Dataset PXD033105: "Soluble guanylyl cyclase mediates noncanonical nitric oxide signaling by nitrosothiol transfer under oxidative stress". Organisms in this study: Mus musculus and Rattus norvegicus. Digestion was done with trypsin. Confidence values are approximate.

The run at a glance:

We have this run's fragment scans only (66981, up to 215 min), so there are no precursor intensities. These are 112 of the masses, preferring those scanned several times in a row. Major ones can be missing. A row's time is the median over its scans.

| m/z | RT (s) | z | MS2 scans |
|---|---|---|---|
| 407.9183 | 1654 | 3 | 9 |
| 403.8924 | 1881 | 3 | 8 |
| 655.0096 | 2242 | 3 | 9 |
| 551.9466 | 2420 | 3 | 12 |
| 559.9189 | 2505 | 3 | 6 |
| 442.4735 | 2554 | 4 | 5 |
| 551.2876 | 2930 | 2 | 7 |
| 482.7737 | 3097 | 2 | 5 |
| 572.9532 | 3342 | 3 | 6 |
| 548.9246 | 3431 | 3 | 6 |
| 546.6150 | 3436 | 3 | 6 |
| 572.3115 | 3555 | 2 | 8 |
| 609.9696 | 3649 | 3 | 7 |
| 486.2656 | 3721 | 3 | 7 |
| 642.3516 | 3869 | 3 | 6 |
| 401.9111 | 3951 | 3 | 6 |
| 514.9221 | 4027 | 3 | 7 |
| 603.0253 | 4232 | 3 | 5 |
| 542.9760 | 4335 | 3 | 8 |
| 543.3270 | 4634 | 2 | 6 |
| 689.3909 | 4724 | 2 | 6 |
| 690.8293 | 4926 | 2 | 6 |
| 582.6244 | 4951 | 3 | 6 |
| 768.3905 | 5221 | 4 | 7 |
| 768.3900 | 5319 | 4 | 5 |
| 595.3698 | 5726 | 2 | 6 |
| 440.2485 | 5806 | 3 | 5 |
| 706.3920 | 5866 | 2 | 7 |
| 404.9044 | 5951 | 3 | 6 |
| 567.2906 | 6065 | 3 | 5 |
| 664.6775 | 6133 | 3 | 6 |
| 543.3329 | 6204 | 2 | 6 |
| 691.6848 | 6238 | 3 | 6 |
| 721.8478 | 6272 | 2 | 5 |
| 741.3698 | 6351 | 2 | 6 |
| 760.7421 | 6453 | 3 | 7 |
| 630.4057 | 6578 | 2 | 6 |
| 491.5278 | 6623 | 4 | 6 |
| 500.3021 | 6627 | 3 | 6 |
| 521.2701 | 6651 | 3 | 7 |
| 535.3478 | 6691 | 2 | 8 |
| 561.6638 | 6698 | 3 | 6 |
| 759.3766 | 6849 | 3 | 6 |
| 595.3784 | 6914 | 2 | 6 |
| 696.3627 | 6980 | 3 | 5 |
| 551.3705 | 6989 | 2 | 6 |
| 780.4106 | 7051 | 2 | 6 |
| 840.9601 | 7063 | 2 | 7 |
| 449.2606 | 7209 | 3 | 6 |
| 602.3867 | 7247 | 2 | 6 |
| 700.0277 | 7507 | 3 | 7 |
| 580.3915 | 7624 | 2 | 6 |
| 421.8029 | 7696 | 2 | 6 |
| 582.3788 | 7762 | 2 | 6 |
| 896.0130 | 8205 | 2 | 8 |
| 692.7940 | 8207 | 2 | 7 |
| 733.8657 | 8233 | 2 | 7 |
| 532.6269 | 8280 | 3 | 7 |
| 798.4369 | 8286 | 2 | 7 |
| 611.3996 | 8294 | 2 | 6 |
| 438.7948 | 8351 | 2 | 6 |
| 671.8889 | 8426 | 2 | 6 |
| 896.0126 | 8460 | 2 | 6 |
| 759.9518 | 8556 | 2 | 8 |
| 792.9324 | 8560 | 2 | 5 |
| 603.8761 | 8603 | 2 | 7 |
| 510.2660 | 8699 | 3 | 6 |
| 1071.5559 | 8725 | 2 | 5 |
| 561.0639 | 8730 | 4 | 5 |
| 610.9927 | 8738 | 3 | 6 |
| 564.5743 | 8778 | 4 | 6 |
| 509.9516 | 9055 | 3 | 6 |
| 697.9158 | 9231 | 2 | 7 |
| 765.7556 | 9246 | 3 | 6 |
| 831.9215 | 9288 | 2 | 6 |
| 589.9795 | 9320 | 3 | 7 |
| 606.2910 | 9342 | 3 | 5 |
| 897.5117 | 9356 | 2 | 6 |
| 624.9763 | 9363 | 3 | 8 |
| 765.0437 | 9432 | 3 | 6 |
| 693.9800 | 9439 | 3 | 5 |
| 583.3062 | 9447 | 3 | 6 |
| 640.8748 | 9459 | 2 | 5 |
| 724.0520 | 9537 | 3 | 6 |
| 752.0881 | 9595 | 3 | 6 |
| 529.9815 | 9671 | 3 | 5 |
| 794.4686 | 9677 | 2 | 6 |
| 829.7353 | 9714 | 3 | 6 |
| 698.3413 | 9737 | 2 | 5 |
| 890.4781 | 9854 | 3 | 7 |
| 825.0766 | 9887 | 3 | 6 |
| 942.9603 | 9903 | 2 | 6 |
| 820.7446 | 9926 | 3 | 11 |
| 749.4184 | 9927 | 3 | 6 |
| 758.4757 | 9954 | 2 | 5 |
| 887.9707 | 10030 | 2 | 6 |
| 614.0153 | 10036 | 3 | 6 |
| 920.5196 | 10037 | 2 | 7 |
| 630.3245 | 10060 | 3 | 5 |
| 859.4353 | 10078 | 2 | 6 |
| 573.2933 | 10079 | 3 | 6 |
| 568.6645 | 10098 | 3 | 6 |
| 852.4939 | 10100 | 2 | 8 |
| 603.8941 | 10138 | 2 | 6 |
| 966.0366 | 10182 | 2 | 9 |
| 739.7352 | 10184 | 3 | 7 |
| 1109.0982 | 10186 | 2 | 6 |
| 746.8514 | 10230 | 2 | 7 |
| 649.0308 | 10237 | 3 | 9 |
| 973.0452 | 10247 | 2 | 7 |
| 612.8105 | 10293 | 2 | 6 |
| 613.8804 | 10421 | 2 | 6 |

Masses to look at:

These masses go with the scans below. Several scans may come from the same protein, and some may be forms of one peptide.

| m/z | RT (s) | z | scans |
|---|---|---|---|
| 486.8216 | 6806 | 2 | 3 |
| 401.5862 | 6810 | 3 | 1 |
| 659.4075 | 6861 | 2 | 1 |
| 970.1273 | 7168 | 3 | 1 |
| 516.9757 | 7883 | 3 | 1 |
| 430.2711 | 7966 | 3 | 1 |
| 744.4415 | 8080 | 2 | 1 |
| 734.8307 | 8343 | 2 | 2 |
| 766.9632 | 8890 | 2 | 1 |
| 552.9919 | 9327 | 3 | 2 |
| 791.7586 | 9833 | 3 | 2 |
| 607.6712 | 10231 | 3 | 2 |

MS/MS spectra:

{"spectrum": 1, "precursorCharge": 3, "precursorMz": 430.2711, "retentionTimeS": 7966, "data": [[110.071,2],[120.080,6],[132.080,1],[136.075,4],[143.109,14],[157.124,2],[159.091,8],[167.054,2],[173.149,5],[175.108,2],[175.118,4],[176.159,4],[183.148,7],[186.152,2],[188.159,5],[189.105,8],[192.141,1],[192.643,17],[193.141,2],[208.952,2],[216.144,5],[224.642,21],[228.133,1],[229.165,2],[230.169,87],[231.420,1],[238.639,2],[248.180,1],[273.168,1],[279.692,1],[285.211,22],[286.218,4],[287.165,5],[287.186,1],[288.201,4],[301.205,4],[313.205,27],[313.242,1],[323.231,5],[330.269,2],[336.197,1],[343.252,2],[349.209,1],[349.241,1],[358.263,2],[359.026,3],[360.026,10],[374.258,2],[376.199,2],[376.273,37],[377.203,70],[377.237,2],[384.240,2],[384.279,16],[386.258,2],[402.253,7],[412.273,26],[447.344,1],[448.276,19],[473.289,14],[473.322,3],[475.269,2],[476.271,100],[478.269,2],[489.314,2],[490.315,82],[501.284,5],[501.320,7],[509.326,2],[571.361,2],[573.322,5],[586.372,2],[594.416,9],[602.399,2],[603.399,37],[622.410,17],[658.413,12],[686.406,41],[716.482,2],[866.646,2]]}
Top candidate: (tmt)-M(ox)VPLLNK(tmt)
Match probability: 0.99
Source protein: Junction plakoglobin (Jup, Q6P0K8, Rattus norvegicus)
Assigned peaks:
mz,ion
228.133,internal-LN
230.169,whole tag
349.209,a1
358.263,y1-H2O
376.273,y1
377.203,b1
412.273,b2-CH4SO
448.276,a2
473.289,y2-NH3
476.271,b2
490.315,y2
509.326,b3-CH4SO
573.322,b3
586.372,y3-NH3
603.399,y3
622.410,b4-CH4SO
658.413,a4
686.406,b4
716.482,y4

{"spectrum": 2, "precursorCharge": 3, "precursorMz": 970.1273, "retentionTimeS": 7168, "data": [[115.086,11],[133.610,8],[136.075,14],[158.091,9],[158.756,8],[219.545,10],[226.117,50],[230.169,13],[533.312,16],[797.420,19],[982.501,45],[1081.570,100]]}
Top candidate: (tmt)-TTTYTQGVPQSQGDLEYQM(ox)STTAR
Match probability: 0.60
Runners-up: something unlisted, 0.40
Source protein: Junction plakoglobin (Jup, Q6P0K8, Rattus norvegicus), if the peptide is right
Assigned peaks:
mz,ion
136.075,imm Y
158.091,y1-NH3
226.117,internal-PQ
230.169,whole tag
533.312,b3
797.420,b5
982.501,b7
1081.570,b8

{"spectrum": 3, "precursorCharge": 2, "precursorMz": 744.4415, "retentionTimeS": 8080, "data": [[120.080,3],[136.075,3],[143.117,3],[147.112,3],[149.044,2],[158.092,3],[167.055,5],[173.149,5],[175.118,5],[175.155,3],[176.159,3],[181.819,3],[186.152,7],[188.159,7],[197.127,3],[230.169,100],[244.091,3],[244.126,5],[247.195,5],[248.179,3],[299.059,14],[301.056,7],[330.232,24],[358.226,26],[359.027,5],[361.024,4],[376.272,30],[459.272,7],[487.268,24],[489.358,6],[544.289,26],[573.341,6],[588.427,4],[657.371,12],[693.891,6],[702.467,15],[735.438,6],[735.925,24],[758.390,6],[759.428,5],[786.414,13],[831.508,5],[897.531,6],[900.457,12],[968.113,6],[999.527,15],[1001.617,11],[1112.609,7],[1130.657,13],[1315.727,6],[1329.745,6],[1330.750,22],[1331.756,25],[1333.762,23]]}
Top candidate: (tmt)-QEGLENVLK(tmt)
Match probability: 0.99
Source protein: Junction plakoglobin (Jup, Q6P0K8, Rattus norvegicus)
Assigned peaks:
mz,ion
230.169,whole tag
244.091,internal-EN
330.232,a1
358.226,b1
376.272,y1
459.272,a2
487.268,b2
489.358,y2
544.289,b3
588.427,y3
657.371,b4
702.467,y4
735.438,precursor-H2O++
735.925,precursor-NH3++
786.414,b5
831.508,y5
900.457,b6
999.527,b7
1001.617,y7
1112.609,b8
1130.657,y8

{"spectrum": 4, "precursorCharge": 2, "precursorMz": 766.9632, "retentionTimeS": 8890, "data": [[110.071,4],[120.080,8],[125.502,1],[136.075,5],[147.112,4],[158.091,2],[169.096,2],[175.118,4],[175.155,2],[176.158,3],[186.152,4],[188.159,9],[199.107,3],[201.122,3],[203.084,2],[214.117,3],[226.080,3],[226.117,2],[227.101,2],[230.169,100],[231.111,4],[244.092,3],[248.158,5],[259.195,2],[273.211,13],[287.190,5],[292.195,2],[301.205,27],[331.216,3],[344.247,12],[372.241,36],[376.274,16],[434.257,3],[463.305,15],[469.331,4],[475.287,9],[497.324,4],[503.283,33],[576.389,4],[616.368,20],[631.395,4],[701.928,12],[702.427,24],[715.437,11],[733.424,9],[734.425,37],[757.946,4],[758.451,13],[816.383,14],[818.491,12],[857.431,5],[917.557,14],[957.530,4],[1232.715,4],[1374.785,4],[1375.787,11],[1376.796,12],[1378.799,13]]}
Top candidate: (tmt)-AAMIVNQLSK(tmt)
Match probability: 0.99
Source protein: Junction plakoglobin (Jup, Q6P0K8, Rattus norvegicus)
Assigned peaks:
mz,ion
201.122,internal-LS
203.084,internal-AM
214.117,internal-VN
230.169,whole tag
273.211,a1
301.205,b1
344.247,a2
372.241,b2
376.274,y1
463.305,y2
475.287,a3
503.283,b3
576.389,y3
616.368,b4
715.437,b5
758.451,precursor-NH3++
818.491,y5
917.557,y6
957.530,b7
1232.715,y9

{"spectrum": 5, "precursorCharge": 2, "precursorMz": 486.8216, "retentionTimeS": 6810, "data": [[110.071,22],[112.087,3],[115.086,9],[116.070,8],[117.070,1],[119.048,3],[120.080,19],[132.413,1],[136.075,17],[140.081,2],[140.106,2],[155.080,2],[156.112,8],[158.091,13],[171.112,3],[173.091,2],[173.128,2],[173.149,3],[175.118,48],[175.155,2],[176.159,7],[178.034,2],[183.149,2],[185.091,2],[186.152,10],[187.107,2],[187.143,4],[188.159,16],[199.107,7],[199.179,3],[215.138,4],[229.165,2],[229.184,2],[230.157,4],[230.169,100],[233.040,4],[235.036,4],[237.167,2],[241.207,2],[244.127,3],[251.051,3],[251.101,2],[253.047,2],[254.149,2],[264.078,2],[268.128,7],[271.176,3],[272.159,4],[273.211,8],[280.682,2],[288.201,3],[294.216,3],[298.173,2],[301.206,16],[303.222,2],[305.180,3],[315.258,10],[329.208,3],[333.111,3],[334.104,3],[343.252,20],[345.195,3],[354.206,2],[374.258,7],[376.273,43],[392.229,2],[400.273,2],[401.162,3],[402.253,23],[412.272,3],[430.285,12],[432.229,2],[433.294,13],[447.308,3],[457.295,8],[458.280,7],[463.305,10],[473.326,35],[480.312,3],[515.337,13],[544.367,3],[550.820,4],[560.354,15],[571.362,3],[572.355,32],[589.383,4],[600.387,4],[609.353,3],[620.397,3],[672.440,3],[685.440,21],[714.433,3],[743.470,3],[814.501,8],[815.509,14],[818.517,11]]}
Top candidate: (tmt)-ATIGLIR
Match probability: 0.55
Runners-up: something unlisted, 0.45
Source protein: Junction plakoglobin (Jup, Q6P0K8, Rattus norvegicus) (or a close relative), if the peptide is right
Assigned peaks:
mz,ion
112.087,imm R-NH3
158.091,y1-NH3
175.118,y1
230.169,whole tag
254.149,internal-TIG-H2O
271.176,y2-NH3
272.159,internal-TIG
273.211,a1
288.201,y2
301.206,b1
374.258,a2
402.253,b2
515.337,b3
572.355,b4
672.440,y6
685.440,b5

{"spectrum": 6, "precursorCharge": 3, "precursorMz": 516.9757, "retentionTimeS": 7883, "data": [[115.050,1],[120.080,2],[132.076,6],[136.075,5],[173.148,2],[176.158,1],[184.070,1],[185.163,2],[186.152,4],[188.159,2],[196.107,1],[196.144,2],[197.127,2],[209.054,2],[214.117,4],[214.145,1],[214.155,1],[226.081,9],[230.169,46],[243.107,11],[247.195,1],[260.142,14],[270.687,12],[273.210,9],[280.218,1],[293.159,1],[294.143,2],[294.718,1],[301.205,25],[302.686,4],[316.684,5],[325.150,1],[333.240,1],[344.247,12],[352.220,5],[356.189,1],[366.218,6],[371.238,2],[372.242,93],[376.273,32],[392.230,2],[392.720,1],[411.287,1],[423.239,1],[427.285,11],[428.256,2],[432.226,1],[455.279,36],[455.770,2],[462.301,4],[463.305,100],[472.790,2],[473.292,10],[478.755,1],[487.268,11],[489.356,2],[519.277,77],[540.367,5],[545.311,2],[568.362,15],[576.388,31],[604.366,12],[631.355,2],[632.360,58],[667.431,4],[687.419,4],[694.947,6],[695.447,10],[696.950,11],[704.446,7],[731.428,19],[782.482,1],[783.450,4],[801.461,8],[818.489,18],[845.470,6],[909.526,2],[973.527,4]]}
Compared with scan 4, the neutral mass is about 15.99 Da heavier. Shared peaks include scan 4's b1, b2, y1, y2, y3 and y5. Moved by the same mass: scan 4's b3 to 519.277, b4 to 632.360, b5 to 731.428, b7 to 973.527.
Top candidate: (tmt)-AAM(ox)IVNQLSK(tmt)
Match probability: 0.99
Source protein: Junction plakoglobin (Jup, Q6P0K8, Rattus norvegicus)
Assigned peaks:
mz,ion
214.117,internal-VN
230.169,whole tag
243.107,internal-NQ
273.210,a1
301.205,b1
344.247,a2
356.189,internal-NQL
372.242,b2
376.273,y1
455.279,b3-CH4SO
463.305,y2
519.277,b3
568.362,b4-CH4SO
576.388,y3
604.366,a4
632.360,b4
667.431,b5-CH4SO
687.419,y4-NH3
704.446,y4
731.428,b5
801.461,y5-NH3
818.489,y5
845.470,b6
909.526,b7-CH4SO
973.527,b7

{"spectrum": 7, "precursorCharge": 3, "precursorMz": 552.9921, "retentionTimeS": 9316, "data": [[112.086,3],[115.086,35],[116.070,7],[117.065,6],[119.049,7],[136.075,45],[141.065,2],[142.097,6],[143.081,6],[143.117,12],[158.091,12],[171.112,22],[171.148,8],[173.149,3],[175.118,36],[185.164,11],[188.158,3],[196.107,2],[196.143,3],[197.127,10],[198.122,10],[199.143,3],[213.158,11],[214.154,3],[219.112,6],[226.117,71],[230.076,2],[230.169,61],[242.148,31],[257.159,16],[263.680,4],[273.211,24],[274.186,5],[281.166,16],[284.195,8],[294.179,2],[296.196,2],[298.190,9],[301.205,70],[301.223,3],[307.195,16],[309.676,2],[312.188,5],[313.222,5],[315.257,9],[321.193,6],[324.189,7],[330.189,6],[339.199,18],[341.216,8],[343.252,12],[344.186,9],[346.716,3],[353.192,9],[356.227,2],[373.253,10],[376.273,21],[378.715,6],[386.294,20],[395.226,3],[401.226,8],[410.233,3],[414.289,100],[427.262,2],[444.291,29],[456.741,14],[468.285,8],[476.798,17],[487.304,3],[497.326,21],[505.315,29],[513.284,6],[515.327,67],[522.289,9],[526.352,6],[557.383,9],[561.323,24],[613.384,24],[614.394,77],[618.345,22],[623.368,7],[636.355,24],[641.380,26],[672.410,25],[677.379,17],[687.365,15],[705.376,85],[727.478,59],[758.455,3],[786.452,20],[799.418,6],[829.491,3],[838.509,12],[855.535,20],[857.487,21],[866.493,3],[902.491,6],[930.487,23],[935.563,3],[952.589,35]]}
Top candidate: (tmt)-ALM(ox)GSPQLVAAVVR
Match probability: 0.99
Source protein: Junction plakoglobin (Jup, Q6P0K8, Rattus norvegicus)
Assigned peaks:
mz,ion
112.086,imm R-NH3
115.086,internal-AA-CO
143.081,internal-AA
143.117,internal-VA-CO
158.091,y1-NH3
171.112,internal-VA
171.148,internal-VV-CO
175.118,y1
185.164,internal-LV-CO
198.122,internal-PQ-CO
199.143,internal-VV
213.158,internal-LV
214.154,internal-QL-CO
226.117,internal-PQ
230.169,whole tag
242.148,internal-QL
257.159,y2-NH3
273.211,a1
274.186,y2
284.195,internal-LVA
301.205,b1
339.199,internal-PQL
341.216,internal-QLV
356.227,y3-NH3
373.253,y3
386.294,a2
414.289,b2
427.262,y4-NH3
444.291,y4
468.285,y9-NH3++
476.798,y9++
497.326,b3-CH4SO
515.327,y5
561.323,b3
614.394,y6
618.345,b4
641.380,b5-CH4SO
677.379,a5
687.365,b5-H2O
705.376,b5
727.478,y7
838.509,y8-NH3
855.535,y8
866.493,b7-CH4SO
902.491,a7
930.487,b7
935.563,y9-NH3
952.589,y9

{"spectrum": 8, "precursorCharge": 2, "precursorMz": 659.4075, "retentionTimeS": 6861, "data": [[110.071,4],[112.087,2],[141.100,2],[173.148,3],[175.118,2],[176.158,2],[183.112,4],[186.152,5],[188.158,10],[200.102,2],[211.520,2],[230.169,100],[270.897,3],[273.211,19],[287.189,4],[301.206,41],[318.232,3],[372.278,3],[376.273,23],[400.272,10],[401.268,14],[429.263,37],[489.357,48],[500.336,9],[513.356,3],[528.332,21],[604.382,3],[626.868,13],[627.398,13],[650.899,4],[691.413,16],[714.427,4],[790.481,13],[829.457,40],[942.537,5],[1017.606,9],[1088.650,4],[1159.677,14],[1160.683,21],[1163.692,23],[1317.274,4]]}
Top candidate: (tmt)-AVNLSDIK(tmt)
Match probability: 0.99
Source protein: Transmembrane protease serine 5 (Tmprss5, Q9ER04, Mus musculus)
Assigned peaks:
mz,ion
230.169,whole tag
273.211,a1
301.206,b1
372.278,a2
376.273,y1
400.272,b2
489.357,y2
604.382,y3
627.398,b4
650.899,precursor-NH3++
691.413,y4
714.427,b5
829.457,b6
942.537,b7
1017.606,y7

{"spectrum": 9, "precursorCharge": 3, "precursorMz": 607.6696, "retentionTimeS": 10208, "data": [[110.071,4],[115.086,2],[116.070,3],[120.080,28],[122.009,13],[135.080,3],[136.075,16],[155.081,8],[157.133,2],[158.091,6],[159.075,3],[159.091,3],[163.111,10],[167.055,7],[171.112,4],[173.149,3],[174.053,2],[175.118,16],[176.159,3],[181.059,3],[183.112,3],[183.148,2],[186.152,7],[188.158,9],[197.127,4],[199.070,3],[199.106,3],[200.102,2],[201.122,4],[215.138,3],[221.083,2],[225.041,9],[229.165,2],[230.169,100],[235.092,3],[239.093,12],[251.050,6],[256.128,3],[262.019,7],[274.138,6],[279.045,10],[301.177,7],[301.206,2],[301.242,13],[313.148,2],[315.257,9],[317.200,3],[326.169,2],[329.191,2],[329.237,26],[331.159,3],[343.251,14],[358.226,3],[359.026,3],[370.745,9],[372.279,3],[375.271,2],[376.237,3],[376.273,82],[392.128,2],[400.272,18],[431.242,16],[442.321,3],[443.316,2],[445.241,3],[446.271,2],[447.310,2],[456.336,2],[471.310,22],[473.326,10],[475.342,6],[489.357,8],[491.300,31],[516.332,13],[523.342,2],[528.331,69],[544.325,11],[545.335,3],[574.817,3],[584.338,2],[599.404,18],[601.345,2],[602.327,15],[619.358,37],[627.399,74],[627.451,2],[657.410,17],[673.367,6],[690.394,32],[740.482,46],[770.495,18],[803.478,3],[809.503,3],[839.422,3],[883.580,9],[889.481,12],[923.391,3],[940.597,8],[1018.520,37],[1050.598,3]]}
Top candidate: (tmt)-VAAGVLC(mmts)ELAQDK(tmt)
Match probability: 0.99
Source protein: Junction plakoglobin (Jup, Q6P0K8, Rattus norvegicus) (or a close relative)
Assigned peaks:
mz,ion
200.102,internal-AQ
230.169,whole tag
251.050,internal-C(mmts)E-CO
279.045,internal-C(mmts)E
301.177,y3-H2O++
301.242,a1
329.237,b1
372.279,a2
376.273,y1
392.128,internal-LC(mmts)E
400.272,b2
443.316,a3
471.310,b3
491.300,y2
528.331,b4
599.404,a5
601.345,y3-H2O
602.327,y3-NH3
619.358,y3
627.399,b5
673.367,y4-NH3
690.394,y4
740.482,b6
803.478,y5
889.481,b7
1018.520,b8

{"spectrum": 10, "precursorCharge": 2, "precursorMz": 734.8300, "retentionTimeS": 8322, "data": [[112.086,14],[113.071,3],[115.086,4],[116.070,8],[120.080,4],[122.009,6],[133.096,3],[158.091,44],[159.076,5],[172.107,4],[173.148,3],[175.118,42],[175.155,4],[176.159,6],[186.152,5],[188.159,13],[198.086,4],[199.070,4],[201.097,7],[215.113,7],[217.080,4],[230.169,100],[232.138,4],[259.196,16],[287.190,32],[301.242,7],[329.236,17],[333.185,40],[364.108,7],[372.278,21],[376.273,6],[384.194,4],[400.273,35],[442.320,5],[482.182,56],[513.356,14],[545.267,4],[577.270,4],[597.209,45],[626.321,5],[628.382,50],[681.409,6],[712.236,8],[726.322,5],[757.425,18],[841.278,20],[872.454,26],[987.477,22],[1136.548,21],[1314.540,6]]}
Top candidate: (tmt)-GLLDEDDTC(mmts)GR
Match probability: 0.99
Source protein: Junction plakoglobin (Jup, Q6P0K8, Rattus norvegicus)
Assigned peaks:
mz,ion
112.086,imm R-NH3
158.091,y1-NH3
175.118,y1
199.070,internal-DT-H2O
215.113,y2-NH3
217.080,internal-DT
230.169,whole tag
232.138,y2
259.196,a1
287.190,b1
364.108,y3-NH3
372.278,a2
400.273,b2
482.182,y4
513.356,b3
597.209,y5
628.382,b4
712.236,y6
726.322,precursor-NH3++
757.425,b5
841.278,y7
872.454,b6
987.477,b7

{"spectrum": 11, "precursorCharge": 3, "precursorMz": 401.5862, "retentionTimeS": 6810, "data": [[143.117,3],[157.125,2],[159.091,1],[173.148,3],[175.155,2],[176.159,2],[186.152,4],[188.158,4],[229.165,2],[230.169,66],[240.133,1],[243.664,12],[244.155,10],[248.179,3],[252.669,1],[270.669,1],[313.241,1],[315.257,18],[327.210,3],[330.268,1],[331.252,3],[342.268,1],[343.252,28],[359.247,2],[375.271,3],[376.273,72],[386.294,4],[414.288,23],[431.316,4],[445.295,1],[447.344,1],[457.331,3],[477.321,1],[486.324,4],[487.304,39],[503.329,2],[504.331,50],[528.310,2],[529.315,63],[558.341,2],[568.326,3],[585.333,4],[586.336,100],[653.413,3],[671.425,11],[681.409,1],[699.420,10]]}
Top candidate: (tmt)-LADGLQK(tmt)
Match probability: 0.98
Source protein: Junction plakoglobin (Jup, Q6P0K8, Rattus norvegicus)
Assigned peaks:
mz,ion
230.169,whole tag
244.155,y2-NH3++
252.669,y2++
315.257,a1
343.252,b1
359.247,y1-NH3
376.273,y1
386.294,a2
414.288,b2
486.324,y2-H2O
487.304,y2-NH3
504.331,y2
529.315,b3
558.341,a4
568.326,b4-H2O
586.336,b4
671.425,a5
681.409,b5-H2O
699.420,b5

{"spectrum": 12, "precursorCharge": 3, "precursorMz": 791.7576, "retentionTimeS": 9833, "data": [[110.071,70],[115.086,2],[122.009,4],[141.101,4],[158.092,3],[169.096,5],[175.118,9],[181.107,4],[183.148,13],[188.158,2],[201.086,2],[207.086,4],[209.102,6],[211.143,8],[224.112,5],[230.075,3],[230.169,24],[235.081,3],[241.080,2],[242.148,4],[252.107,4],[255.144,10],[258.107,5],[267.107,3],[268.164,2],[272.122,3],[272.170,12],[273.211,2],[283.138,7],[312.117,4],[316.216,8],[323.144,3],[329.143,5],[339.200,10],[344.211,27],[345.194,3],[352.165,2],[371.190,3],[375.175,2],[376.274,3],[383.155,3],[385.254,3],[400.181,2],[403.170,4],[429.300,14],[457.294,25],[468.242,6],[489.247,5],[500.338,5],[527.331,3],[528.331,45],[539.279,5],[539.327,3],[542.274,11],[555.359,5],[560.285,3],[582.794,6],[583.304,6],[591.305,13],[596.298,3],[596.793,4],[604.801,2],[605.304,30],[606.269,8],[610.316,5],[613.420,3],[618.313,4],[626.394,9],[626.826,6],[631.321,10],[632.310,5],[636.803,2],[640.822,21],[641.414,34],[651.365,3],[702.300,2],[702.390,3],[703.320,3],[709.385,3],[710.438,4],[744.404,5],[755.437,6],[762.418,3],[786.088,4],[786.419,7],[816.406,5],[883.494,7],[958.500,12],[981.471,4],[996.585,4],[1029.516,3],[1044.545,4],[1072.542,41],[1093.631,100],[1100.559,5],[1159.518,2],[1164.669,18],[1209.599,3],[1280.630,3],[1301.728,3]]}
Top candidate: (tmt)-NLALC(mmts)PANHAPLQEAAVIPR
Match probability: 0.99
Source protein: Junction plakoglobin (Jup, Q6P0K8, Rattus norvegicus)
Assigned peaks:
mz,ion
110.071,imm H
141.101,internal-PA-CO
158.092,y1-NH3
169.096,internal-PA
175.118,y1
181.107,internal-HA-CO
183.148,internal-PL-CO
201.086,internal-EA
209.102,internal-HA
211.143,internal-PL
224.112,internal-NH-CO
230.169,whole tag
242.148,internal-LQ
252.107,internal-NH
255.144,y2-NH3
258.107,internal-QE
272.122,internal-EAA
272.170,y2
283.138,internal-PAN
316.216,a1
323.144,internal-ANH
329.143,internal-QEA
339.200,internal-PLQ
344.211,b1
371.190,internal-LQE
385.254,y3
400.181,internal-QEAA
429.300,a2
457.294,b2
468.242,internal-PLQE
500.338,a3
528.331,b3
539.279,internal-PLQEA
555.359,y5
596.298,b9-H2O++
596.793,b9-NH3++
605.304,b9++
610.316,internal-PLQEAA
613.420,a4
626.394,y6
632.310,b10-NH3++
640.822,b10++
641.414,b4
651.365,y12++
755.437,y7
786.088,precursor-NH3+++
786.419,precursor-NH3+++ isotope
883.494,y8
958.500,b7
996.585,y9
1044.545,a8
1072.542,b8
1093.631,y10
1164.669,y11
1209.599,b9
1280.630,b10
1301.728,y12

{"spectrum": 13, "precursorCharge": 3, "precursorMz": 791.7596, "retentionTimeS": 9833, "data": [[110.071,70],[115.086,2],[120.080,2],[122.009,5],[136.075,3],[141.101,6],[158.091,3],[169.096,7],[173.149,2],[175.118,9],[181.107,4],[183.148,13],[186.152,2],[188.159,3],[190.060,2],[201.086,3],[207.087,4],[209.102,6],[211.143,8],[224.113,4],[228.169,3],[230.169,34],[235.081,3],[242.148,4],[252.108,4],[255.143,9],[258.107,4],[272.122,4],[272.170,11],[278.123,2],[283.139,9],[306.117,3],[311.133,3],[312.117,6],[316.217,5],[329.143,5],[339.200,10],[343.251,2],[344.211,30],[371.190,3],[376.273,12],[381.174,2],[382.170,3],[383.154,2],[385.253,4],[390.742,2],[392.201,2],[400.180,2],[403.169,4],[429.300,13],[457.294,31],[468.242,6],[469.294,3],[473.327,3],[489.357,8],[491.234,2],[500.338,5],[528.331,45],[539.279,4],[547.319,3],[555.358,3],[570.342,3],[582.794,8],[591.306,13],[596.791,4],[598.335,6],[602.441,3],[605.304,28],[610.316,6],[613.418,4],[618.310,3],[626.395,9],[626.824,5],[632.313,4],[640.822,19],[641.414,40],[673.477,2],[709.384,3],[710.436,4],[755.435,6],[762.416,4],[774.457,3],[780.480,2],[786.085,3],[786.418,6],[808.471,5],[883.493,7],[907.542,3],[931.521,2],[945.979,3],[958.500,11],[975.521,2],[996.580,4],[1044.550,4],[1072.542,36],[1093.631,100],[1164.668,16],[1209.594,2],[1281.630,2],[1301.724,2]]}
Same precursor as scan 12 and at about the same time. Recurring here: that scan's y5, y6, y7, y8, y9, y10, y11 and y12.
Top candidate: (tmt)-NLALC(mmts)PANHAPLQEAAVIPR
Match probability: 0.99
Source protein: Junction plakoglobin (Jup, Q6P0K8, Rattus norvegicus)
Assigned peaks:
mz,ion
110.071,imm H
141.101,internal-PA-CO
158.091,y1-NH3
169.096,internal-PA
175.118,y1
181.107,internal-HA-CO
183.148,internal-PL-CO
201.086,internal-EA
209.102,internal-HA
211.143,internal-PL
224.113,internal-NH-CO
230.169,whole tag
242.148,internal-LQ
252.108,internal-NH
255.143,y2-NH3
258.107,internal-QE
272.122,internal-EAA
272.170,y2
283.139,internal-PAN
311.133,internal-QEA-H2O
316.217,a1
329.143,internal-QEA
339.200,internal-PLQ
344.211,b1
371.190,internal-LQE
385.253,y3
400.180,internal-QEAA
429.300,a2
457.294,b2
468.242,internal-PLQE
491.234,internal-PANHA
500.338,a3
528.331,b3
539.279,internal-PLQEA
547.319,y10++
555.358,y5
596.791,b9-NH3++
605.304,b9++
610.316,internal-PLQEAA
613.418,a4
626.395,y6
632.313,b10-NH3++
640.822,b10++
641.414,b4
755.435,y7
786.085,precursor-NH3+++
786.418,precursor-NH3+++ isotope
883.493,y8
958.500,b7
996.580,y9
1044.550,a8
1072.542,b8
1093.631,y10
1164.668,y11
1209.594,b9
1301.724,y12

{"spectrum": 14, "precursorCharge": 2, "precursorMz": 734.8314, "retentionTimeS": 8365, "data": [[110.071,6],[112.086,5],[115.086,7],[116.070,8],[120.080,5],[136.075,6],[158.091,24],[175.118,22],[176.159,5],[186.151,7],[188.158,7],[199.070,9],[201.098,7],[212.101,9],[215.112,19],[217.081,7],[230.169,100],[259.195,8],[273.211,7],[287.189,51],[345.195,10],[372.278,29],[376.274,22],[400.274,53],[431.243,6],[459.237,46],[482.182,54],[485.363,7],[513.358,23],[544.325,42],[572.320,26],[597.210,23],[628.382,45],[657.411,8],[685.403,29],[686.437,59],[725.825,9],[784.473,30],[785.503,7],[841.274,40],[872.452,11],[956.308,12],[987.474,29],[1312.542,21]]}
The same precursor as scan 10. Shared peaks include scan 10's b3, b4, b6, b7, y1, y4, y5 and y7.
Top candidate: (tmt)-GLLDEDDTC(mmts)GR
Match probability: 0.99
Source protein: Junction plakoglobin (Jup, Q6P0K8, Rattus norvegicus)
Assigned peaks:
mz,ion
112.086,imm R-NH3
158.091,y1-NH3
175.118,y1
199.070,internal-DT-H2O
215.112,y2-NH3
217.081,internal-DT
230.169,whole tag
259.195,a1
287.189,b1
372.278,a2
400.274,b2
482.182,y4
485.363,a3
513.358,b3
597.210,y5
628.382,b4
725.825,precursor-H2O++
841.274,y7
872.452,b6
956.308,y8
987.474,b7

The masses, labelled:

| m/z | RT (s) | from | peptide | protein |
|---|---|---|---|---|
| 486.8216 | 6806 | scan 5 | (tmt)-ATIGLIR (uncertain) | Jup (or a close relative), if the peptide is right |
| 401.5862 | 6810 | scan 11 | (tmt)-LADGLQK(tmt) | Jup |
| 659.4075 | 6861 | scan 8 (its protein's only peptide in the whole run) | (tmt)-AVNLSDIK(tmt) | Tmprss5 (rests on one peptide) |
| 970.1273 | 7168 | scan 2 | (tmt)-TTTYTQGVPQSQGDLEYQM(ox)STTAR (uncertain) | Jup, if the peptide is right |
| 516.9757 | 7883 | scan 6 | (tmt)-AAM(ox)IVNQLSK(tmt) | Jup |
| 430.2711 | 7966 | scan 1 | (tmt)-M(ox)VPLLNK(tmt) | Jup |
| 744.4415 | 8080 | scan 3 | (tmt)-QEGLENVLK(tmt) | Jup |
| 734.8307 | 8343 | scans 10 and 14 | (tmt)-GLLDEDDTC(mmts)GR | Jup |
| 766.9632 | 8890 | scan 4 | (tmt)-AAMIVNQLSK(tmt) | Jup |
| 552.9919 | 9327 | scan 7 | (tmt)-ALM(ox)GSPQLVAAVVR | Jup |
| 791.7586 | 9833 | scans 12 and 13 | (tmt)-NLALC(mmts)PANHAPLQEAAVIPR | Jup |
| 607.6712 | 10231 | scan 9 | (tmt)-VAAGVLC(mmts)ELAQDK(tmt) | Jup (or a close relative) |

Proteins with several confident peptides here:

- Scans 1, 3, 4, 6, 7, 9, 10, 11, 12, 13 and 14: 8 peptides of Junction plakoglobin (Jup, Q6P0K8, Rattus norvegicus). These scans cover residues 41-51, 162-171, 178-191, 266-279, 386-394, 507-526 and 603-615 of its 745 residues. 1 of the peptides could also come from a close relative. Scans 2 and 5 may belong here too.